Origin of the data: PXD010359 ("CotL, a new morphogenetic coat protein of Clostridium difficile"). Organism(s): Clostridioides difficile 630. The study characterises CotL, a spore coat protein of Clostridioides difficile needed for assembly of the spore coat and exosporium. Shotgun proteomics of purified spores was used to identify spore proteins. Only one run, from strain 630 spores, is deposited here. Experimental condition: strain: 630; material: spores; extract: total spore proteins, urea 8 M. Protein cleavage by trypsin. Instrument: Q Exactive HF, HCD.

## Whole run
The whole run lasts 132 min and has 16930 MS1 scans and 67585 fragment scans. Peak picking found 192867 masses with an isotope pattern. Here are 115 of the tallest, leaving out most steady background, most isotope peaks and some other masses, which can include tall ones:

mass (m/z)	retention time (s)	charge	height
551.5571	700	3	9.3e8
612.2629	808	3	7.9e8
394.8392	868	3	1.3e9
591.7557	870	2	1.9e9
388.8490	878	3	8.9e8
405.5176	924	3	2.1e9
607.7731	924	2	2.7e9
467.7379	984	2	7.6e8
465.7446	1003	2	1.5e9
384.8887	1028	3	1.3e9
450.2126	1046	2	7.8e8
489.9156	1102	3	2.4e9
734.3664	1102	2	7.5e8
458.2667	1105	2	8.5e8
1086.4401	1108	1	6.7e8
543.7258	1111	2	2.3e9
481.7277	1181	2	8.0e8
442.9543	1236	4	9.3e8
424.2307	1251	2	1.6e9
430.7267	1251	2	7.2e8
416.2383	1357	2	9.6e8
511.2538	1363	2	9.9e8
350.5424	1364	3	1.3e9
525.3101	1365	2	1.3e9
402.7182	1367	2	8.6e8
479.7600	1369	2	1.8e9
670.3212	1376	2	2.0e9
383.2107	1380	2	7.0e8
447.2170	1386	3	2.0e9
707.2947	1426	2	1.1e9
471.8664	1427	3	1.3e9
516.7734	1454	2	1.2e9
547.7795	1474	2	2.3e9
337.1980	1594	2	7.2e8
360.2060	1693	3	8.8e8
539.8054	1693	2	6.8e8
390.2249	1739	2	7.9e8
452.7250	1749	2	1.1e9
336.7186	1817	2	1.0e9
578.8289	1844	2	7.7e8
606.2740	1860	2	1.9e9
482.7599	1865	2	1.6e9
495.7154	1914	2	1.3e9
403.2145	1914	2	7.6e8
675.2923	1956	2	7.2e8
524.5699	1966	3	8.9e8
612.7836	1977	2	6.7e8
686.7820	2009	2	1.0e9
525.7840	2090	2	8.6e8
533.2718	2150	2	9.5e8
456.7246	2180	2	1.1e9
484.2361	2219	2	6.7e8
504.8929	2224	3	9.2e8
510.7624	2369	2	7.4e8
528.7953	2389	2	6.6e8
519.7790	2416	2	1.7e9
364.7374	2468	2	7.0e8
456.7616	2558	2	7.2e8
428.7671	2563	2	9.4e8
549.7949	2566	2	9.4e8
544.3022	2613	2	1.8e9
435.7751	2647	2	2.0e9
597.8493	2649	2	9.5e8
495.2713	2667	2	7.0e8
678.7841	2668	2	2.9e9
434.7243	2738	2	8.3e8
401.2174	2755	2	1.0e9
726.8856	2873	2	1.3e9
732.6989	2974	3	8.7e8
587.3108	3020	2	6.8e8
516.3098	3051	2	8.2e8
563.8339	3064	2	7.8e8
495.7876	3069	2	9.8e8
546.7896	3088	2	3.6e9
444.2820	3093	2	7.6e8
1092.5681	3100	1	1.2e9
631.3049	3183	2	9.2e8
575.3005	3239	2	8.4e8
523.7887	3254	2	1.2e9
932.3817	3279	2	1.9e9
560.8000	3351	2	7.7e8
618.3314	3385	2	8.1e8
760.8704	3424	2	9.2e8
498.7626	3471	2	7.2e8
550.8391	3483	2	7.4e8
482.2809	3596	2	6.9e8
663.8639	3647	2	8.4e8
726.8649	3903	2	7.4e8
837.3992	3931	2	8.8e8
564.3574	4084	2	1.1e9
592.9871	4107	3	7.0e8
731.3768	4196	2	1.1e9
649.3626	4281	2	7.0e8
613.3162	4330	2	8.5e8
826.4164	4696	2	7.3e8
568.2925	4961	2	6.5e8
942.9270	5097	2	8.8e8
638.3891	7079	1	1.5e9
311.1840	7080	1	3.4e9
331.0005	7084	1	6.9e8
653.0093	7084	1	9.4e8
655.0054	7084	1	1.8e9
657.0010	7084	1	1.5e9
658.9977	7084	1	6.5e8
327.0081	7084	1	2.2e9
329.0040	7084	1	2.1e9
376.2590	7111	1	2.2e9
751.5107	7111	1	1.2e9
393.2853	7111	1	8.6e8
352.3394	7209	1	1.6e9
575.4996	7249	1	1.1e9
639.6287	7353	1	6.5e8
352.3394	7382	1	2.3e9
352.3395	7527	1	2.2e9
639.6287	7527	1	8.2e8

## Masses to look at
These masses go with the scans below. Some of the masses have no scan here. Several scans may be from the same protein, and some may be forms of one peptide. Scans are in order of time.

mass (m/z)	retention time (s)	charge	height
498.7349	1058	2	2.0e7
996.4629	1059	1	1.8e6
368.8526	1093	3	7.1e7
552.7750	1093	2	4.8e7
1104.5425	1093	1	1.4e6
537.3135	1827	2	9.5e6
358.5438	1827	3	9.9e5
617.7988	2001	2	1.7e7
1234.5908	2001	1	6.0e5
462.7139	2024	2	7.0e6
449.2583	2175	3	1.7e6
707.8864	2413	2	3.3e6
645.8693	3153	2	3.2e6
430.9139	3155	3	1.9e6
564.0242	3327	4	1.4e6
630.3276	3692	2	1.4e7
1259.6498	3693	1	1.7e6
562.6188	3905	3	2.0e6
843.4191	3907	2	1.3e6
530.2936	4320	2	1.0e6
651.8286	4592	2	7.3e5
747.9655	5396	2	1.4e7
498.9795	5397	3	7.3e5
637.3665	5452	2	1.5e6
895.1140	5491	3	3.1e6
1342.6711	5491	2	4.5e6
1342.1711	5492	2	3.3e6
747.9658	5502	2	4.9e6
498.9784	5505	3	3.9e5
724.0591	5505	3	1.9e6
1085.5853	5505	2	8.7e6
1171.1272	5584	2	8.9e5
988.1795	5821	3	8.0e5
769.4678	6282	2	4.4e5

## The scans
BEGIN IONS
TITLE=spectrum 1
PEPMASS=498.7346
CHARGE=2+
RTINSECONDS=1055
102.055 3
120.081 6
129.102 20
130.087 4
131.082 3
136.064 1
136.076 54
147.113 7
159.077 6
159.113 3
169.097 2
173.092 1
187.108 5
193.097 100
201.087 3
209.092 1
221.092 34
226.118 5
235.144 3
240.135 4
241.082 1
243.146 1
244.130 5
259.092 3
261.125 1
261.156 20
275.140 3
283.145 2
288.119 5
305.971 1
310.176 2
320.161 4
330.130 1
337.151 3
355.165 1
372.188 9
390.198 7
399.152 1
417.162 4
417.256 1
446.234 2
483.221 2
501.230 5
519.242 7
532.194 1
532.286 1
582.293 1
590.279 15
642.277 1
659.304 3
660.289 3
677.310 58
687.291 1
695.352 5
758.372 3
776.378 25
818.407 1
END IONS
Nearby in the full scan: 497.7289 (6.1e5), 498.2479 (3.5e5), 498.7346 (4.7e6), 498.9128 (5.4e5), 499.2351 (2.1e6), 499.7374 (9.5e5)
Peptide matches: {"GYVSAEENK": "firm"}
Marked peaks: immonium E = 102.06, y1-18 = 129.10, y1-17 = 130.09, int(SA-28) = 131.08, immonium Y = 136.08, y1 = 147.11, int(SA) = 159.08, int(VS-28) = 159.11, int(VS-18) = 169.10, int(AE-28) = 173.09, int(VS) = 187.11, a2 = 193.10, int(AE) = 201.09, b2 = 221.09, int(EE-18) = 241.08, y2-18 = 243.15, y2-17 = 244.13, int(EE) = 259.09, y2 = 261.16, int(SAE) = 288.12, b3 = 320.16, int(AEE) = 330.13, y3-18 = 372.19, y3 = 390.20, int(SAEE) = 417.16, y4-18 = 501.23, y4 = 519.24, y5 = 590.28, y6-18 = 659.30, y6-17 = 660.29, y6 = 677.31, y7-18 = 758.37, y7 = 776.38

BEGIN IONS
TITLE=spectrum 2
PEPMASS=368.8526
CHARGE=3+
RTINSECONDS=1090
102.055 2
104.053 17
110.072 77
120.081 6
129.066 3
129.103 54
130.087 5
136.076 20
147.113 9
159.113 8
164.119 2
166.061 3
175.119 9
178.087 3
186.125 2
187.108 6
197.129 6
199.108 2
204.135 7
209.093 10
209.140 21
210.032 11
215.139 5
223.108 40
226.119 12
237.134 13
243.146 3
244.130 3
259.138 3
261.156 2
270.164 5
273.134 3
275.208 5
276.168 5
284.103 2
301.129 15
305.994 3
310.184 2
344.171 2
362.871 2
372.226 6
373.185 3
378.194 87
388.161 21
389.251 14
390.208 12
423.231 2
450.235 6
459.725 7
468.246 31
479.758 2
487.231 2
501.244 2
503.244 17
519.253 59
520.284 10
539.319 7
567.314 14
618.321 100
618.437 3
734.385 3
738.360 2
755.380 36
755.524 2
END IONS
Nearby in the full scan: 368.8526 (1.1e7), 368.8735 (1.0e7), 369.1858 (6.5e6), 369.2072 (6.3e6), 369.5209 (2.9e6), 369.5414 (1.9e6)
Peptide matches: {"VSYHVENTR": "firm"}
Marked peaks: immonium E = 102.06, immonium H = 110.07, immonium Y = 136.08, a2 = 159.11, y1 = 175.12, b2 = 187.11, int(HV-28) = 209.14, int(HV) = 237.13, y2-17 = 259.14, int(YH-28) = 273.13, y2 = 276.17, int(YH) = 301.13, y3-17 = 373.19, y6^2+ = 378.19, int(SYH) = 388.16, y3 = 390.21, y7^2+ = 459.73, b4 = 487.23, y4-18 = 501.24, y8^2+ = 503.24, y4 = 519.25, y5 = 618.32, y6-17 = 738.36, y6 = 755.38

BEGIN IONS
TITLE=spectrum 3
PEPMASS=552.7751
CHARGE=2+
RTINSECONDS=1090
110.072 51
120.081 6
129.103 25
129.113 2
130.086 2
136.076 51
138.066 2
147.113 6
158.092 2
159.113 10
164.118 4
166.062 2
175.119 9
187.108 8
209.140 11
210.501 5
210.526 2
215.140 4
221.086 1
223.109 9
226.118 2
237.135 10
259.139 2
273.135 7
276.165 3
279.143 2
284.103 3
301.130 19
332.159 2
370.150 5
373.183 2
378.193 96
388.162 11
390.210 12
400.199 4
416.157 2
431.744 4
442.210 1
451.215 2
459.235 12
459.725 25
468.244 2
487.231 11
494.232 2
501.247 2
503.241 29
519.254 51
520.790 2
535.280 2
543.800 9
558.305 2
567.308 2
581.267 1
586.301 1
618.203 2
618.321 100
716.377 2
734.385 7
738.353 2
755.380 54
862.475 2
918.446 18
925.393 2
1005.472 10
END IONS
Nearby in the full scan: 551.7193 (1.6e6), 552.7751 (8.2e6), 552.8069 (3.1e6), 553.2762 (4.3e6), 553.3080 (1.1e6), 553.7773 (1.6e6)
The same neutral mass as scan 2, in a different charge state and at about the same time. Recurring here: that scan's y2, y3, y4, y5, y6, y6^2+, y7^2+ and y8^2+.
Peptide matches: {"VSYHVENTR": "firm"}
Marked peaks: immonium H = 110.07, immonium R = 129.11, immonium Y = 136.08, y1-17 = 158.09, a2 = 159.11, y1 = 175.12, b2 = 187.11, int(HV-28) = 209.14, int(HV) = 237.14, y2-17 = 259.14, int(YH-28) = 273.14, y2 = 276.17, int(YH) = 301.13, b3-18 = 332.16, int(SYH-18) = 370.15, y3-17 = 373.18, y6^2+ = 378.19, int(SYH) = 388.16, y3 = 390.21, int(YHV) = 400.20, y7-17^2+ = 451.22, a4 = 459.24, y7^2+ = 459.73, b4 = 487.23, y8-18^2+ = 494.23, y4-18 = 501.25, y8^2+ = 503.24, y4 = 519.25, a5 = 558.31, b5 = 586.30, y5 = 618.32, y6-17 = 738.35, y6 = 755.38, y7 = 918.45, y8 = 1005.47

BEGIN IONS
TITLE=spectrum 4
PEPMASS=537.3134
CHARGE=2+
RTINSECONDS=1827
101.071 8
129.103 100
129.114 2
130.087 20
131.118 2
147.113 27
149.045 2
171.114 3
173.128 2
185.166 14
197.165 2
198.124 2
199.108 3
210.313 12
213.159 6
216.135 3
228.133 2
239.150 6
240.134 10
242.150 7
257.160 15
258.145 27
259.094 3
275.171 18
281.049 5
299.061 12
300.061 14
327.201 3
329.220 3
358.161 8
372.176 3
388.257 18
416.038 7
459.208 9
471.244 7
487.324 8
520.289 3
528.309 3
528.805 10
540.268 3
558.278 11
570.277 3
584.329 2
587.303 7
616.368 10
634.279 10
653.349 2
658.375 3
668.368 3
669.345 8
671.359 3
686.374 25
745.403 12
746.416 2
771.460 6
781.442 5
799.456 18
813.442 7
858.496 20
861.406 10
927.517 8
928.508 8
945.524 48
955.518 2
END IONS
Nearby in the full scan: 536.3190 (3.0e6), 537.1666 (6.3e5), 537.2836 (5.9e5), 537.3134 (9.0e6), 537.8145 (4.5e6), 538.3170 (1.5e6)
Peptide matches: {"KSLEEVIQK": "firm"}
Marked peaks: immonium Q = 101.07, y1-18 = 129.10, y1-17 = 130.09, y1 = 147.11, int(VI-28) = 185.17, b2-18 = 198.12, b2-17 = 199.11, int(VI) = 213.16, b2 = 216.14, int(IQ) = 242.15, y2-18 = 257.16, y2-17 = 258.15, int(EE) = 259.09, y2 = 275.17, b3 = 329.22, int(EEV) = 358.16, int(LEE) = 372.18, y3 = 388.26, int(SLEE) = 459.21, int(LEEV) = 471.24, y4 = 487.32, parent-18^2+ = 528.31, parent-17^2+ = 528.81, b5-17 = 570.28, b5 = 587.30, y5 = 616.37, a6 = 658.38, b6-18 = 668.37, b6-17 = 669.35, b6 = 686.37, y6 = 745.40, a7 = 771.46, b7-18 = 781.44, b7 = 799.46, y7 = 858.50, b8 = 927.52, y8-17 = 928.51, y8 = 945.52

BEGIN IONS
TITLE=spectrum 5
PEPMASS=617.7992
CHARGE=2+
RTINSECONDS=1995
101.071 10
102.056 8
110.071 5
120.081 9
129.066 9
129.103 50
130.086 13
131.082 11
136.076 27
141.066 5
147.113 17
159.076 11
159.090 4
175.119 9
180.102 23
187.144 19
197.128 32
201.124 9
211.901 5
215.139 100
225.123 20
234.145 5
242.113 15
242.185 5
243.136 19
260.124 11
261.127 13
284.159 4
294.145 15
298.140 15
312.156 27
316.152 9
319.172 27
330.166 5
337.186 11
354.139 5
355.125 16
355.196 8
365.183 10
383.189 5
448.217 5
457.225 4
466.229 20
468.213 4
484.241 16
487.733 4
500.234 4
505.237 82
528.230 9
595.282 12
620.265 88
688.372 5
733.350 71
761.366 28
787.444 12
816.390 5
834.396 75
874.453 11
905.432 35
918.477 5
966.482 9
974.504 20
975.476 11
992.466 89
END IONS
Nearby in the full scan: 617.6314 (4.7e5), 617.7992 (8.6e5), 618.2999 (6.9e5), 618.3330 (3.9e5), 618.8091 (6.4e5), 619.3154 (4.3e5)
Peptide matches: {"ELSATIDGEGSR": "firm"}
Marked peaks: a1 = 102.06, int(SA-28) = 131.08, int(SA-18) = 141.07, int(SA) = 159.08, y1 = 175.12, int(LS) = 201.12, a2 = 215.14, b2-18 = 225.12, int(SAT-18) = 242.11, b2 = 243.14, int(SAT) = 260.12, b3-18 = 312.16, y3 = 319.17, b3 = 330.17, b4-18 = 383.19, y4 = 448.22, b5-18 = 484.24, y10-18^2+ = 487.73, y5 = 505.24, y6 = 620.27, y7 = 733.35, y8-18 = 816.39, y8 = 834.40, y9 = 905.43, y10 = 992.47

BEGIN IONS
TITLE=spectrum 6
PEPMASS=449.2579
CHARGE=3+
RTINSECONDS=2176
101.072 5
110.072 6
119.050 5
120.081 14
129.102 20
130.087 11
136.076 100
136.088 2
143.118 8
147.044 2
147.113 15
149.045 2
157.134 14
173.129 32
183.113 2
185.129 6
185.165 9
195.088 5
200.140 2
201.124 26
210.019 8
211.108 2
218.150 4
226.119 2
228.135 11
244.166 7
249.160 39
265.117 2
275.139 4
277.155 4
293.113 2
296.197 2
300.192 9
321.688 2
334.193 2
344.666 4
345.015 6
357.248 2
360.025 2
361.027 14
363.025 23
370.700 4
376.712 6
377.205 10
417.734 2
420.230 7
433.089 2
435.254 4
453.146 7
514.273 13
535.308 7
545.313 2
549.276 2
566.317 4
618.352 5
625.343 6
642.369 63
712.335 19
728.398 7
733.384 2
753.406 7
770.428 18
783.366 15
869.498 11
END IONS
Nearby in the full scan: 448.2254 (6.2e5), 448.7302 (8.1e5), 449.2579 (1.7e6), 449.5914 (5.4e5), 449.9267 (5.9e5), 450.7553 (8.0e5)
Peptide matches: {"YISLVQPQNRK": "fair"}
Marked peaks: immonium Q = 101.07, y1-18 = 129.10, y1-17 = 130.09, immonium Y = 136.08, y1 = 147.11, int(IS-28) = 173.13, int(IS-18) = 183.11, int(VQ-28) = 200.14, int(IS) = 201.12, int(QP) = 226.12, int(VQ) = 228.14, a2 = 249.16, b2 = 277.16, int(SLV) = 300.19, y5^2+ = 321.69, y6-17^2+ = 377.21, y7^2+ = 435.25, y9^2+ = 535.31, y4 = 545.31, y5-17 = 625.34, y5 = 642.37, y6-17 = 753.41, y6 = 770.43, y7 = 869.50

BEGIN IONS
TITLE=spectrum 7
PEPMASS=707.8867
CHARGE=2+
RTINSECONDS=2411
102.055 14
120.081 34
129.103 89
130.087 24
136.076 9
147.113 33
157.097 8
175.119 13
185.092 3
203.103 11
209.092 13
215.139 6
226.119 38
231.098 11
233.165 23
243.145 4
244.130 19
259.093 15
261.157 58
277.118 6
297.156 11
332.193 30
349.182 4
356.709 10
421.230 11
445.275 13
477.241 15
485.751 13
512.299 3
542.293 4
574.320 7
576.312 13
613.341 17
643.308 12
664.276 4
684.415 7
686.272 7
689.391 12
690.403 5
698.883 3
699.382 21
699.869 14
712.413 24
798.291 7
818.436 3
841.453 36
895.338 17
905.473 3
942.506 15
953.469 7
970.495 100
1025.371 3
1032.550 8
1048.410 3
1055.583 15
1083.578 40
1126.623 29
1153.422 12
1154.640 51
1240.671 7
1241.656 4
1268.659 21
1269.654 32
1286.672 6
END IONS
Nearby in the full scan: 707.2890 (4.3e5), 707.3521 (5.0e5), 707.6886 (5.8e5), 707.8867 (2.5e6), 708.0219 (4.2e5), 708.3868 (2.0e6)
Peptide matches: {"RAGINTVEELANK": "firm"}
Marked peaks: immonium E = 102.06, y1-18 = 129.10, y1-17 = 130.09, y1 = 147.11, y2-18 = 243.15, y2-17 = 244.13, int(EE) = 259.09, y2 = 261.16, y3 = 332.19, b7^2+ = 356.71, b8^2+ = 421.23, y4 = 445.28, b9-17^2+ = 477.24, b9^2+ = 485.75, b5 = 512.30, b10^2+ = 542.29, y5 = 574.32, b6 = 613.34, a7 = 684.42, parent-18^2+ = 698.88, b7 = 712.41, b8 = 841.45, a9 = 942.51, b9-17 = 953.47, b9 = 970.50, a10 = 1055.58, b10 = 1083.58, a12 = 1240.67, b12 = 1268.66, b12 isotope = 1269.65
Another precursor seems to contribute: TEELNKEVASNSELVQSSR [z=3] - y1 = 175.12, b2 = 231.10, y3 = 349.18, y5 = 576.31, y6 = 689.39, y7 = 818.44, y8 = 905.47

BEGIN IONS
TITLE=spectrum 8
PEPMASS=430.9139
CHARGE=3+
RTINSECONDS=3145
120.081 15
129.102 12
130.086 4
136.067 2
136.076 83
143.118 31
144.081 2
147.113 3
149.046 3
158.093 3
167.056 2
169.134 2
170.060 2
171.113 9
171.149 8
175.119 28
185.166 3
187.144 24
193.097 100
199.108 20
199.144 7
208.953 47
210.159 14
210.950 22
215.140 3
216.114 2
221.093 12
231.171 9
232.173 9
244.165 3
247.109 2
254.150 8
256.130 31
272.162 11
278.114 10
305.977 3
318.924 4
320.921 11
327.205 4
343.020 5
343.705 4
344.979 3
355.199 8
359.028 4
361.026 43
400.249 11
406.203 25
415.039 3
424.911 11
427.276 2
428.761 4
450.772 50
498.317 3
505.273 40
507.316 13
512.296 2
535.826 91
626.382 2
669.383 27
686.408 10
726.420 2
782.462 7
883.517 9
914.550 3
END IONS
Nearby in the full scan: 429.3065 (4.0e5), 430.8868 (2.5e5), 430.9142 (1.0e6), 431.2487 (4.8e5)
Peptide matches: {"GYGITIGNALRR": "firm"}
Marked peaks: immonium Y = 136.08, int(GI-28) = 143.12, y1-17 = 158.09, int(GI) = 171.11, y1 = 175.12, int(IT-28) = 187.14, a2 = 193.10, int(IT) = 215.14, b2 = 221.09, int(GIT-18) = 254.15, int(GIT) = 272.16, b3 = 278.11, y6^2+ = 343.71, y7^2+ = 400.25, parent-18^3+ = 424.91, y3-17 = 427.28, y8^2+ = 450.77, y4-17 = 498.32, y9^2+ = 507.32, y10^2+ = 535.83, y6-17 = 669.38, y6 = 686.41, y7-17 = 782.46, y8-17 = 883.52

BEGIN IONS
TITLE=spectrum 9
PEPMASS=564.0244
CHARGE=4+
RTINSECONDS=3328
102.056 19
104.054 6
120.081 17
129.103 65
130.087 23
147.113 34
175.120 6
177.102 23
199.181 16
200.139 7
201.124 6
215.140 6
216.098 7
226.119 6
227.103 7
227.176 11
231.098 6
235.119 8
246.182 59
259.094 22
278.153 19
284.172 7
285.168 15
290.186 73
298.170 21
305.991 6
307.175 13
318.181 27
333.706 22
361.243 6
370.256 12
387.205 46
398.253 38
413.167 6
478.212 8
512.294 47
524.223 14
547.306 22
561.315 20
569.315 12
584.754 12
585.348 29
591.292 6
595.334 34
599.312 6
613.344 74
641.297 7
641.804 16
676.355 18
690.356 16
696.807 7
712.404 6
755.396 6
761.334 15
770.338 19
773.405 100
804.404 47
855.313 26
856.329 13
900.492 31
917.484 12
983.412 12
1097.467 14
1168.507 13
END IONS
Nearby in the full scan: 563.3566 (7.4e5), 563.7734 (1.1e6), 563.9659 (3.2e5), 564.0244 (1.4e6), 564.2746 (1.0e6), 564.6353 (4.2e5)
Peptide matches: {"RAGINTVEELANKSEDDMMK selected as M+2": "firm"}
Marked peaks: immonium E = 102.06, immonium M = 104.05, y1-18 = 129.10, y1-17 = 130.09, y1 = 147.11, y2 = 278.15, b3 = 285.17, b6-18^2+ = 298.17, b6^2+ = 307.18, a4 = 370.26, b4 = 398.25, b5 = 512.29, y4 = 524.22, y10^2+ = 584.75, a6 = 585.35, b6-18 = 595.33, b6 = 613.34, y11^2+ = 641.30, y11^2+ isotope = 641.80, y12-18^2+ = 696.81, b7 = 712.40, y13-18^2+ = 761.33, y13^2+ = 770.34, y7 = 855.31, y8 = 983.41, y9 = 1097.47, y10 = 1168.51

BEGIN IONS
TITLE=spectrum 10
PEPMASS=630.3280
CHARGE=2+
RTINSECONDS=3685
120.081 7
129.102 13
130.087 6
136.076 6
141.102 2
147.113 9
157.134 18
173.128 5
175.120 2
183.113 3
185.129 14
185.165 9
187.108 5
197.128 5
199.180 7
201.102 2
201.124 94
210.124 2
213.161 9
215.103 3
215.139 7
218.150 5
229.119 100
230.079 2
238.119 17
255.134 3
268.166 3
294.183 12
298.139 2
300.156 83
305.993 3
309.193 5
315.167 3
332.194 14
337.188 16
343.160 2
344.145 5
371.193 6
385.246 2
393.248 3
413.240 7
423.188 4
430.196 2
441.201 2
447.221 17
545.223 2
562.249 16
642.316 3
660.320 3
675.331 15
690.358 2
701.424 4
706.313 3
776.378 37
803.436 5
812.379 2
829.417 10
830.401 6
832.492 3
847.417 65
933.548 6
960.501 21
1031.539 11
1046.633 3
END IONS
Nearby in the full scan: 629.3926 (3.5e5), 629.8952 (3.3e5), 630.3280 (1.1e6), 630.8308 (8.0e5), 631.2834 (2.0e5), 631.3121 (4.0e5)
Peptide matches: {"DLAIATLDDNAK": "firm"}
Marked peaks: y1-18 = 129.10, y1-17 = 130.09, y1 = 147.11, int(LA-28) = 157.13, int(LA) = 185.13, int(TL-18) = 197.13, a2 = 201.12, int(TL) = 215.14, y2 = 218.15, b2 = 229.12, int(DN) = 230.08, b3 = 300.16, y3-17 = 315.17, y3 = 332.19, int(LDD) = 344.15, a4 = 385.25, b4 = 413.24, y4-17 = 430.20, y4 = 447.22, y5-17 = 545.22, y5 = 562.25, y6 = 675.33, y7 = 776.38, y8 = 847.42, y9 = 960.50, y10 = 1031.54

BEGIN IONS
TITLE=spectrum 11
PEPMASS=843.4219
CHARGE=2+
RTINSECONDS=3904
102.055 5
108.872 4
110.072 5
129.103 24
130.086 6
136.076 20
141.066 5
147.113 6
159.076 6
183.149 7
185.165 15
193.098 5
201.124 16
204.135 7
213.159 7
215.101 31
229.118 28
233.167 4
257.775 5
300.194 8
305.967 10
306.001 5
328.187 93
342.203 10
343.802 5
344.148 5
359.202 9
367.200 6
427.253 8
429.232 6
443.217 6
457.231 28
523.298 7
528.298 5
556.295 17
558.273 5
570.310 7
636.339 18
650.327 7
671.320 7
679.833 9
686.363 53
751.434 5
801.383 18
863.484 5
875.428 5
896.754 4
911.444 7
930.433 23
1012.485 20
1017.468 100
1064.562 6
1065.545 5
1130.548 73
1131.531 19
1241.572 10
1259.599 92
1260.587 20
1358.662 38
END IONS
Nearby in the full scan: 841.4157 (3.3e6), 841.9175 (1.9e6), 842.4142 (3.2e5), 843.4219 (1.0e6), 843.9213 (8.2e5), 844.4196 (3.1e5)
Peptide matches: {"VDIVELSEDYRYGK": "firm"}
Marked peaks: immonium E = 102.06, y1-18 = 129.10, y1-17 = 130.09, immonium Y = 136.08, y1 = 147.11, int(IV-28) = 185.17, int(LS) = 201.12, y2 = 204.14, int(IV) = 213.16, b2 = 215.10, int(DI) = 229.12, a3 = 300.19, b3 = 328.19, int(IVE) = 342.20, y3 = 367.20, b4 = 427.25, int(VELS) = 429.23, int(DIVE) = 457.23, y4 = 523.30, b5 = 556.30, y11-17^2+ = 671.32, y11^2+ = 679.83, y5 = 686.36, y6 = 801.38, y7 = 930.43, y8 = 1017.47, y9 = 1130.55, y10-18 = 1241.57, y10 = 1259.60, y11 = 1358.66

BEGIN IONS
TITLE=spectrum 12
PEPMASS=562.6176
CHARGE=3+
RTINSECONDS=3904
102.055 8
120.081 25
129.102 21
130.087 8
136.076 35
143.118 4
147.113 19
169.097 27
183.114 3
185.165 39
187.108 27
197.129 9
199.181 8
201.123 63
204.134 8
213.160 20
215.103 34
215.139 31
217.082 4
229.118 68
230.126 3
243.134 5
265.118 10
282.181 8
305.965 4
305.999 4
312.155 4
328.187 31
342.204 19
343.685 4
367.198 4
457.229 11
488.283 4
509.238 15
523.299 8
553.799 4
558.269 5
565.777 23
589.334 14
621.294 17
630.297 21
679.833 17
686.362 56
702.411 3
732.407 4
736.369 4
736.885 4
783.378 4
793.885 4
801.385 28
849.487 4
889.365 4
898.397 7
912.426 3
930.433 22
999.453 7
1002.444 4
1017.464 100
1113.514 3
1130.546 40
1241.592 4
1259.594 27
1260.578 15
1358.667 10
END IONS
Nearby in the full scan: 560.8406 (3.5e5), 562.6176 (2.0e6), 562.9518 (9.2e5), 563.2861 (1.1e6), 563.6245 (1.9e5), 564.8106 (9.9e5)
Same neutral mass as scan 11, in a different charge state and at about the same time. Recurring here: scan 11's y5, y6, y7, y8, y9, y10, y11 and y11^2+.
Peptide matches: {"VDIVELSEDYRYGK": "firm"}
Marked peaks: immonium E = 102.06, y1-18 = 129.10, y1-17 = 130.09, immonium Y = 136.08, y1 = 147.11, int(LS-18) = 183.11, int(IV-28) = 185.17, a2 = 187.11, int(LS) = 201.12, y2 = 204.13, int(IV) = 213.16, b2 = 215.10, int(EL-28) = 215.14, int(SE) = 217.08, int(DI) = 229.12, int(EL) = 243.13, b3 = 328.19, int(IVE) = 342.20, y5^2+ = 343.69, y3 = 367.20, int(DIVE) = 457.23, y8^2+ = 509.24, y4 = 523.30, y9^2+ = 565.78, y10-18^2+ = 621.29, y10^2+ = 630.30, y11^2+ = 679.83, y5 = 686.36, y12^2+ = 736.37, y6-18 = 783.38, y13^2+ = 793.89, y6 = 801.39, y7-18 = 912.43, y7 = 930.43, y8-18 = 999.45, y8 = 1017.46, y9-17 = 1113.51, y9 = 1130.55, y10-18 = 1241.59, y10 = 1259.59, y11 = 1358.67

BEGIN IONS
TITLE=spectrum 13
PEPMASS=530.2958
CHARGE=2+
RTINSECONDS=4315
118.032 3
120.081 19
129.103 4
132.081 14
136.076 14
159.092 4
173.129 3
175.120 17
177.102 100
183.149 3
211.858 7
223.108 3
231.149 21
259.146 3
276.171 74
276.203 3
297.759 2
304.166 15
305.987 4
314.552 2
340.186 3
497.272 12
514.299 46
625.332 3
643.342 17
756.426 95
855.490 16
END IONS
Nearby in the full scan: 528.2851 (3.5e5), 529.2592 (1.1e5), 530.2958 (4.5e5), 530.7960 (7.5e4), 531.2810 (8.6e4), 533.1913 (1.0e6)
Peptide matches: {"[Carbamidomethyl]-FVIEPLER": "good"}
Marked peaks: immonium F = 120.08, y1 = 175.12, a1 = 177.10, a2 = 276.17, b2 = 304.17, int(IEP) = 340.19, y4-17 = 497.27, y4 = 514.30, b5-18 = 625.33, b5 = 643.34, b6 = 756.43, y7 = 855.49

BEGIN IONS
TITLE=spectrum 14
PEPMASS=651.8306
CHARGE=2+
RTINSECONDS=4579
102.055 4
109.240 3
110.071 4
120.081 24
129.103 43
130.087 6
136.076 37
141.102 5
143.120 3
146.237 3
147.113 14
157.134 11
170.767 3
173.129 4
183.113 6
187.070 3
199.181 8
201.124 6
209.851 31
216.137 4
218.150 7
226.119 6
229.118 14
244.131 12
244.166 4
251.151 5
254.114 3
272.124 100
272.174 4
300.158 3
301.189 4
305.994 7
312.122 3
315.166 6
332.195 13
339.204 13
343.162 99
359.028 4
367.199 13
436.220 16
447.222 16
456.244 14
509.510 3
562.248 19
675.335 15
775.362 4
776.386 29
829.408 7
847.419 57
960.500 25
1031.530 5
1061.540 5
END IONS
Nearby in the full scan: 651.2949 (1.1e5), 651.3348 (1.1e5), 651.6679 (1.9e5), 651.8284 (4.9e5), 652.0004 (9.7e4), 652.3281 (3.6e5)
Against scan 10, this peptide measures about 43.01 Da heavier. Recurring here: that scan's y3, y4, y5, y6, y7, y8, y9 and y10. Shifted by that mass: that scan's b2 to 272.12, b3 to 343.16, b4 to 456.24.
Peptide matches: {"[Carbamyl]-DLAIATLDDNAK": "good"}
Marked peaks: y1-18 = 129.10, y1-17 = 130.09, y1 = 147.11, y2-17 = 201.12, y2 = 218.15, int(LD) = 229.12, a2 = 244.13, b2-18 = 254.11, b2 = 272.12, a3 = 315.17, y3 = 332.20, b3 = 343.16, y4 = 447.22, b4 = 456.24, y5 = 562.25, y6 = 675.34, y7 = 776.39, y8-18 = 829.41, y8 = 847.42, y9 = 960.50, y10 = 1031.53

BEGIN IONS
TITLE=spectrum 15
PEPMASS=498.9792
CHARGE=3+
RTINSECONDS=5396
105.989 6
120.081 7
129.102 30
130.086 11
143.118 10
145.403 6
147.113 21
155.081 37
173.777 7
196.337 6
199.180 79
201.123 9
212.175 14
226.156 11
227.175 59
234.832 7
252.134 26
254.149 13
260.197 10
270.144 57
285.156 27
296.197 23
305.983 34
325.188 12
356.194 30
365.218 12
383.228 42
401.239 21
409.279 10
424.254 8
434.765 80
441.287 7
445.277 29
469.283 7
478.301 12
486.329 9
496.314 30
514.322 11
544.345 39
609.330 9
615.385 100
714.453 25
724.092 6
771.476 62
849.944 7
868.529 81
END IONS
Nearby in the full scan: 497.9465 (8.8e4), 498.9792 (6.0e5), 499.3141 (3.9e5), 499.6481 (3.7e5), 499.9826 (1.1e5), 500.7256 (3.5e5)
Peptide matches: {"ILLSSLPGVAVNAIK": "firm"}
Marked peaks: y1-18 = 129.10, y1-17 = 130.09, y1 = 147.11, int(PG) = 155.08, a2 = 199.18, int(LS) = 201.12, b2 = 227.18, int(PGV) = 254.15, y2 = 260.20, int(AVN) = 285.16, int(PGVA) = 325.19, int(AVNA) = 356.19, int(LLSS) = 401.24, b4-18 = 409.28, int(PGVAV) = 424.25, y9^2+ = 434.77, y4 = 445.28, a5 = 486.33, b5-18 = 496.31, b5 = 514.32, y5 = 544.35, y6 = 615.39, y7 = 714.45, y8 = 771.48, y9 = 868.53

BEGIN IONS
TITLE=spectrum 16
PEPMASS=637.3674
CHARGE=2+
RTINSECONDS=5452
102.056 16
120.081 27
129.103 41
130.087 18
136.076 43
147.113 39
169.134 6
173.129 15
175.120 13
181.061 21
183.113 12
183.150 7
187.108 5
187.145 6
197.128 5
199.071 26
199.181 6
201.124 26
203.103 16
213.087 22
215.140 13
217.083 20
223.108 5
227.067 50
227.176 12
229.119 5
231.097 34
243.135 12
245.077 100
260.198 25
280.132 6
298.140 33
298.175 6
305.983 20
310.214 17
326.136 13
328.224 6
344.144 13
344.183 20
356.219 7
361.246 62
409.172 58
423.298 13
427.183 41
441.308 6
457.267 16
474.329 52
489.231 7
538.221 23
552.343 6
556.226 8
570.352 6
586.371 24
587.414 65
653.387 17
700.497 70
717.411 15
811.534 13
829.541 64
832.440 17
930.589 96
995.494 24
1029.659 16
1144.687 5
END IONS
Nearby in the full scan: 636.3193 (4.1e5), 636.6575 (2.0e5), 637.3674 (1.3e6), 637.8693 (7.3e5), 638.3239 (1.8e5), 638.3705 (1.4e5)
Peptide matches: {"EDVTEIILTLK": "firm"}
Marked peaks: a1 = 102.06, y1-18 = 129.10, y1-17 = 130.09, y1 = 147.11, int(VT-28) = 173.13, int(VT-18) = 183.11, int(LT-28) = 187.15, int(LT-18) = 197.13, int(II-28) = 199.18, int(VT) = 201.12, int(TE-28) = 203.10, int(TE-18) = 213.09, int(LT) = 215.14, a2 = 217.08, b2-18 = 227.07, int(II) = 227.18, int(TE) = 231.10, int(EI) = 243.14, b2 = 245.08, y2 = 260.20, int(ILT-18) = 310.21, b3-18 = 326.14, int(ILT) = 328.22, b3 = 344.14, int(TEI) = 344.18, int(EII) = 356.22, y3 = 361.25, b4-18 = 427.18, int(IILT) = 441.31, int(TEII) = 457.27, y4 = 474.33, b5-18 = 556.23, y5 = 587.41, y6 = 700.50, y7-18 = 811.53, y7 = 829.54, y8 = 930.59, y9 = 1029.66, y10 = 1144.69

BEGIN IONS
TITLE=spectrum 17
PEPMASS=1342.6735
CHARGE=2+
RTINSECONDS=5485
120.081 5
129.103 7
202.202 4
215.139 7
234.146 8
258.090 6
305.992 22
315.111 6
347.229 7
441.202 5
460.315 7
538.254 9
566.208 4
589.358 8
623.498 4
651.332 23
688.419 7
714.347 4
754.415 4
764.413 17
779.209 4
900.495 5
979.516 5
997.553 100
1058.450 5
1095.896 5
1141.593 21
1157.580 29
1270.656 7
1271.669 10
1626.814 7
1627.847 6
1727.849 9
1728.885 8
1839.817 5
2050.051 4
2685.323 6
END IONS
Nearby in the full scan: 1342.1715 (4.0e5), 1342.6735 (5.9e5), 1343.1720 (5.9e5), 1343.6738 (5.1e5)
Peptide matches: {"IEAQGPC[Carbamidomethyl]SITGADIIC[Carbamidomethyl]PPDVEILSK selected as M+1": "good"}
Marked peaks: y1-18 = 129.10, a2 = 215.14, y2 = 234.15, int(PC[Carbamidomethyl]) = 258.09, int(GPC[Carbamidomethyl]) = 315.11, y3 = 347.23, y4 = 460.32, y5 = 589.36, int(PPDVEI) = 651.33, y6 = 688.42, y8 = 900.50, y9 = 997.55, y10 = 1157.58, y11 = 1270.66, y11 isotope = 1271.67, y15 = 1626.81

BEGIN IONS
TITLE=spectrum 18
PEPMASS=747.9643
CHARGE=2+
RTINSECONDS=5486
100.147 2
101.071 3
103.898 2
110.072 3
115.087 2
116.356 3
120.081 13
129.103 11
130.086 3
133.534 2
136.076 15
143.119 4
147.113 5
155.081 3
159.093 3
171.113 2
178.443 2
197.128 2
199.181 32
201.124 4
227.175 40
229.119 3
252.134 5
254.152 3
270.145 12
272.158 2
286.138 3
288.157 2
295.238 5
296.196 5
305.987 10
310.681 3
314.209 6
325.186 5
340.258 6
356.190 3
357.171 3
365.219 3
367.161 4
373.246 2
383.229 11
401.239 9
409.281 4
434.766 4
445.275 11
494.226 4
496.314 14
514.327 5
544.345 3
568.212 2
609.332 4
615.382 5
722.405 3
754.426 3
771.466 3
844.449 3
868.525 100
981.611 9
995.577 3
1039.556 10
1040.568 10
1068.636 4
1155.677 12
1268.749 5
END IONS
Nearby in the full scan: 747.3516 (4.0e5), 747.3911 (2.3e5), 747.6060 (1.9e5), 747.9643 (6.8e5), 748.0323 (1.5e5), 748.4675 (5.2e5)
The same neutral mass as scan 15, in a different charge state, but 2 min later. Recurring here: scan 15's b5, y1, y4, y5, y6, y8, y9 and y9^2+.
Peptide matches: {"ILLSSLPGVAVNAIK": "firm"}
Marked peaks: y1-18 = 129.10, y1-17 = 130.09, int(VA-28) = 143.12, y1 = 147.11, int(PG) = 155.08, int(VA) = 171.11, a2 = 199.18, int(LS) = 201.12, b2 = 227.18, int(PGV) = 254.15, int(LSS-18) = 270.15, int(LSS) = 288.16, y3-17 = 314.21, int(PGVA) = 325.19, b3 = 340.26, int(AVNA) = 356.19, int(LLSS) = 401.24, b4-18 = 409.28, y9^2+ = 434.77, y4 = 445.28, b5-18 = 496.31, b5 = 514.33, y5 = 544.35, y6 = 615.38, y8 = 771.47, y9 = 868.53, y10 = 981.61, y11 = 1068.64, y12 = 1155.68, y13 = 1268.75

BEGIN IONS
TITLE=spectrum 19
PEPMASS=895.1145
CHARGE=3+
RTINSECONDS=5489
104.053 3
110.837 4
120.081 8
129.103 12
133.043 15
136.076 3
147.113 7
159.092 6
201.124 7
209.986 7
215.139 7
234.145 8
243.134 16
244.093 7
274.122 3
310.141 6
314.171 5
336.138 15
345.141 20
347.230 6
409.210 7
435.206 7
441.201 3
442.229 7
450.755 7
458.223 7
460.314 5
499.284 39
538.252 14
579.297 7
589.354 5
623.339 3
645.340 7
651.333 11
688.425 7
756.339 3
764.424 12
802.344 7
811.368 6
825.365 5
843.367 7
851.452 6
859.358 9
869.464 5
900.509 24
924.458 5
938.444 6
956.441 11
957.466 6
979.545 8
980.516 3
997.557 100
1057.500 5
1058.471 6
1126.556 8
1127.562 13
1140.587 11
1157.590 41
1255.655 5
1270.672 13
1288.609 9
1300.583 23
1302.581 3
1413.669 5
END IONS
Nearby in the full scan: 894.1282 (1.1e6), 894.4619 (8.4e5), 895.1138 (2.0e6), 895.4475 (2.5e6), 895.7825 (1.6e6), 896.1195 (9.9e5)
Peptide matches: {"IEAQGPC[Carbamidomethyl]SITGADIIC[Carbamidomethyl]PPDVEILSK": "firm"}
Marked peaks: y1-18 = 129.10, immonium C(cam) = 133.04, y1 = 147.11, int(SI) = 201.12, a2 = 215.14, y2 = 234.15, b2 = 243.13, int(GAD) = 244.09, int(IC[Carbamidomethyl]) = 274.12, int(PPD) = 310.14, b3 = 314.17, int(TGAD) = 345.14, y3 = 347.23, int(PPDV) = 409.21, int(PDVE) = 441.20, b4 = 442.23, y8^2+ = 450.76, y4 = 460.31, y9^2+ = 499.28, int(PPDVE) = 538.25, y10^2+ = 579.30, y5 = 589.35, int(PPDVEI) = 651.33, y6 = 688.43, b7 = 756.34, b8 = 843.37, y8 = 900.51, b9-18 = 938.44, y9-18 = 979.55, y9 = 997.56, b10 = 1057.50, y10 = 1157.59, y11 = 1270.67, b13 = 1300.58, b14 = 1413.67

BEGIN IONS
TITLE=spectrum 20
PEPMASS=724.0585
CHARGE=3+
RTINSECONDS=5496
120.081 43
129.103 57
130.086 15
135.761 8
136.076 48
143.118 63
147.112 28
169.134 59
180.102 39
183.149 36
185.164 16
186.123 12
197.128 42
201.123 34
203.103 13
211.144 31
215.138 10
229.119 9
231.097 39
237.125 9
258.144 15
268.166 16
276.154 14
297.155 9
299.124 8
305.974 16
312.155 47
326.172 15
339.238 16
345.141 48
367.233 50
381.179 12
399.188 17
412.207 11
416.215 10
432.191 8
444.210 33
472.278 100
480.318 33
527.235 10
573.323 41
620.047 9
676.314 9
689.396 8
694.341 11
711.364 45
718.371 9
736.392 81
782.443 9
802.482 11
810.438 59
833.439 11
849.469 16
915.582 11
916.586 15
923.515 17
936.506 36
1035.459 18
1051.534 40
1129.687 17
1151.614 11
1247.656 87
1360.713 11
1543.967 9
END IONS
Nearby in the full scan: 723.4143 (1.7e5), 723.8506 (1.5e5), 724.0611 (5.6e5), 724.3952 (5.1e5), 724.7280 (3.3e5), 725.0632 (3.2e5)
Peptide matches: {"TENVPIGVLPVDSIYTPVEK": "firm"}
Marked peaks: y1-18 = 129.10, y1-17 = 130.09, immonium Y = 136.08, y1 = 147.11, int(VP-28) = 169.13, int(PI-28) = 183.15, int(VP) = 197.13, int(SI) = 201.12, a2 = 203.10, int(PI) = 211.14, int(VE) = 229.12, b2 = 231.10, y2-18 = 258.14, int(PIG) = 268.17, y2 = 276.15, int(PVD) = 312.16, int(PVE) = 326.17, b3 = 345.14, int(VPIG) = 367.23, int(PVDS) = 399.19, a4 = 416.22, b4 = 444.21, y4 = 472.28, int(PIGVL) = 480.32, y5 = 573.32, b7-17 = 694.34, b7 = 711.36, y6 = 736.39, a8 = 782.44, b8 = 810.44, y7 = 849.47, b9 = 923.52, y8 = 936.51, y9 = 1051.53, y11 = 1247.66

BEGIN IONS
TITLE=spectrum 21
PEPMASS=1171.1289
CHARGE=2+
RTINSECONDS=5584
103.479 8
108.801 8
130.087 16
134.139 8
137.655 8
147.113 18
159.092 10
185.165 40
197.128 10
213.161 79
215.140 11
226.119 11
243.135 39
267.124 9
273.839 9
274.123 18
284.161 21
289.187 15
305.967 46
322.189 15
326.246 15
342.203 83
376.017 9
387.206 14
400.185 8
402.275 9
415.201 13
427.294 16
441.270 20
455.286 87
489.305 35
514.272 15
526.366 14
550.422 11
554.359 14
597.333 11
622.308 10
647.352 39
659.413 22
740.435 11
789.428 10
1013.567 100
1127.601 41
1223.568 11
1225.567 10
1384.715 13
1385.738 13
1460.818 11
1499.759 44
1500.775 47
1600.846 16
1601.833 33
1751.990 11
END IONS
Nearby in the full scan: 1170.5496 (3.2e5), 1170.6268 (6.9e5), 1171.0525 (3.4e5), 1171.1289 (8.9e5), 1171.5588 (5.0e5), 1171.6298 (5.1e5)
Peptide matches: {"LVLEVWTN[Deamidated]GSINPQEGISLAAK selected as M+1": "fair", "LVLEVWTNGSIN[Deamidated]PQEGISLAAK selected as M+1": "speculative"}
Marked peaks under the best match: y1-17 = 130.09, y1 = 147.11, immonium W = 159.09, a2 = 185.17, b2 = 213.16, int(LE-28) = 215.14, int(PQ) = 226.12, int(LE) = 243.14, y3 = 289.19, b3 = 326.25, int(VLE) = 342.20, int(VWT) = 387.21, y4 = 402.28, int(EVW) = 415.20, a4 = 427.29, int(VLEV) = 441.27, b4 = 455.29, y5 = 489.31, a5 = 526.37, b5 = 554.36, y7 = 659.41, b6 = 740.44, y10 = 1013.57, y11 = 1127.60, y15 = 1499.76, y15 isotope = 1500.78, y16 = 1600.85

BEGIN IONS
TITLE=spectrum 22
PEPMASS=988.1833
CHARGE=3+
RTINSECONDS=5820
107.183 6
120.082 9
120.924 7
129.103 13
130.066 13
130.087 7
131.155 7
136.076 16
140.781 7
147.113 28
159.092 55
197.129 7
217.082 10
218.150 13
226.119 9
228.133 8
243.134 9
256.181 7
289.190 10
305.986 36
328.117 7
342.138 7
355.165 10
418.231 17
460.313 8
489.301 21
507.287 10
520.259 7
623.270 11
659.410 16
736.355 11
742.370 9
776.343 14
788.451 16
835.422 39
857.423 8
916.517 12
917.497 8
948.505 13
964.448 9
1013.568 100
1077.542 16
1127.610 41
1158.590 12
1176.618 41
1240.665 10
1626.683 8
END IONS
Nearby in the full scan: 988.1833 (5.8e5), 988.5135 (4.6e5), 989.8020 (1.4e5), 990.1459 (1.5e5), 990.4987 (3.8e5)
Peptide matches: {"TDYDKLVLEVWTNGSINPQEGISLAAK selected as M+1": "good", "TDYDKLVLEVWTN[Deamidated]GSINPQEGISLAAK": "speculative"}
Either deamidation, or the instrument picked a heavier isotope.
Marked peaks under the best match: y1-18 = 129.10, y1-17 = 130.09, immonium Y = 136.08, y1 = 147.11, immonium W = 159.09, b2 = 217.08, y2 = 218.15, int(PQ) = 226.12, int(IN) = 228.13, int(LE) = 243.13, y3 = 289.19, int(PQE) = 355.17, y5 = 489.30, y10^2+ = 507.29, b5 = 623.27, y7 = 659.41, b6 = 736.36, y8 = 788.45, b7 = 835.42, y9 = 916.52, b8 = 948.51, y10 = 1013.57, b9 = 1077.54, y11 = 1127.61, b10 = 1176.62

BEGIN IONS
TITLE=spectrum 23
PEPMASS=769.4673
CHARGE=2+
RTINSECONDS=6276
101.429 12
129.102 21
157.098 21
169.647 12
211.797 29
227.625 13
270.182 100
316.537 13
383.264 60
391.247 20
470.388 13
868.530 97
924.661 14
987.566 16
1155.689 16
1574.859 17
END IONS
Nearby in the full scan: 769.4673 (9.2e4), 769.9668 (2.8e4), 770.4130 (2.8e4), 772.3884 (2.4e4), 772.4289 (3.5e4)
Peptide matches: {"[Carbamyl]-ILLSSLPGVAVNAIK": "tentative"}
Marked peaks: a1 = 129.10, b1 = 157.10, b2 = 270.18, b3 = 383.26, y9 = 868.53, y12 = 1155.69

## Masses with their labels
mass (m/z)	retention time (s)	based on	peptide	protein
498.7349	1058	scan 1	GYVSAEENK	rpoA
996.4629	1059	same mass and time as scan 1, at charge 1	GYVSAEENK	rpoA
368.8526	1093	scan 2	VSYHVENTR	rpoA
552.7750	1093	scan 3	VSYHVENTR	rpoA
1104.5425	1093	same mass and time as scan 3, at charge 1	VSYHVENTR	rpoA
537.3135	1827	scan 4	KSLEEVIQK	rpoA
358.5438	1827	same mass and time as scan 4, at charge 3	KSLEEVIQK	rpoA
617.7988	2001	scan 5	ELSATIDGEGSR	rpoA
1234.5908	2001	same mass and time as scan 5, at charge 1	ELSATIDGEGSR	rpoA
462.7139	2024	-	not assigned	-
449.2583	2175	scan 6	YISLVQPQNRK (uncertain)	-
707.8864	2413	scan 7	RAGINTVEELANK	rpoA
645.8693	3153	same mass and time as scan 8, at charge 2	GYGITIGNALRR	rpoA
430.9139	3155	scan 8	GYGITIGNALRR	rpoA
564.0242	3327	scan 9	RAGINTVEELANKSEDDMMK selected as M+2	rpoA
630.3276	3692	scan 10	DLAIATLDDNAK	rpoA
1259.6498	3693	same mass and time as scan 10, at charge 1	DLAIATLDDNAK	rpoA
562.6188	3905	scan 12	VDIVELSEDYRYGK	rpoA
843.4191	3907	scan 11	VDIVELSEDYRYGK	rpoA
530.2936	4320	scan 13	[Carbamidomethyl]-FVIEPLER	rpoA
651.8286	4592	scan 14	[Carbamyl]-DLAIATLDDNAK	rpoA
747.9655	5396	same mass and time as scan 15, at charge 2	ILLSSLPGVAVNAIK	rpoA
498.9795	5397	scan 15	ILLSSLPGVAVNAIK	rpoA
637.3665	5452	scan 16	EDVTEIILTLK	rpoA
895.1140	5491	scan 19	IEAQGPC[Carbamidomethyl]SITGADIIC[Carbamidomethyl]PPDVEILSK	rpoA
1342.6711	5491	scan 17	IEAQGPC[Carbamidomethyl]SITGADIIC[Carbamidomethyl]PPDVEILSK selected as M+1	rpoA
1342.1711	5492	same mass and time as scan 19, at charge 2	IEAQGPC[Carbamidomethyl]SITGADIIC[Carbamidomethyl]PPDVEILSK	rpoA
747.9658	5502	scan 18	ILLSSLPGVAVNAIK	rpoA
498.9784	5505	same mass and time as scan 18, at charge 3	ILLSSLPGVAVNAIK	rpoA
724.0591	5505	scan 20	TENVPIGVLPVDSIYTPVEK	rpoA
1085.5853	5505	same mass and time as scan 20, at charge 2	TENVPIGVLPVDSIYTPVEK	rpoA
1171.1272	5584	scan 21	LVLEVWTN[Deamidated]GSINPQEGISLAAK selected as M+1 (uncertain)	rpoA
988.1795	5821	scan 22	TDYDKLVLEVWTNGSINPQEGISLAAK selected as M+1	rpoA
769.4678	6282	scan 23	[Carbamyl]-ILLSSLPGVAVNAIK (only a guess)	rpoA, if the peptide is right

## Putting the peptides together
- Scans 1, 2, 3, 4, 5, 7, 8, 9, 10, 11, 12, 13, 14, 15, 16, 17, 18, 19, 20, 21 and 22: 16 peptides of DNA-directed RNA polymerase subunit alpha (rpoA, Q18CI5). These scans cover residues 9-57, 73-95, 99-135, 147-184, 189-215, 268-287 and 294-302 of its 315 residues. Scan 23 may belong here too.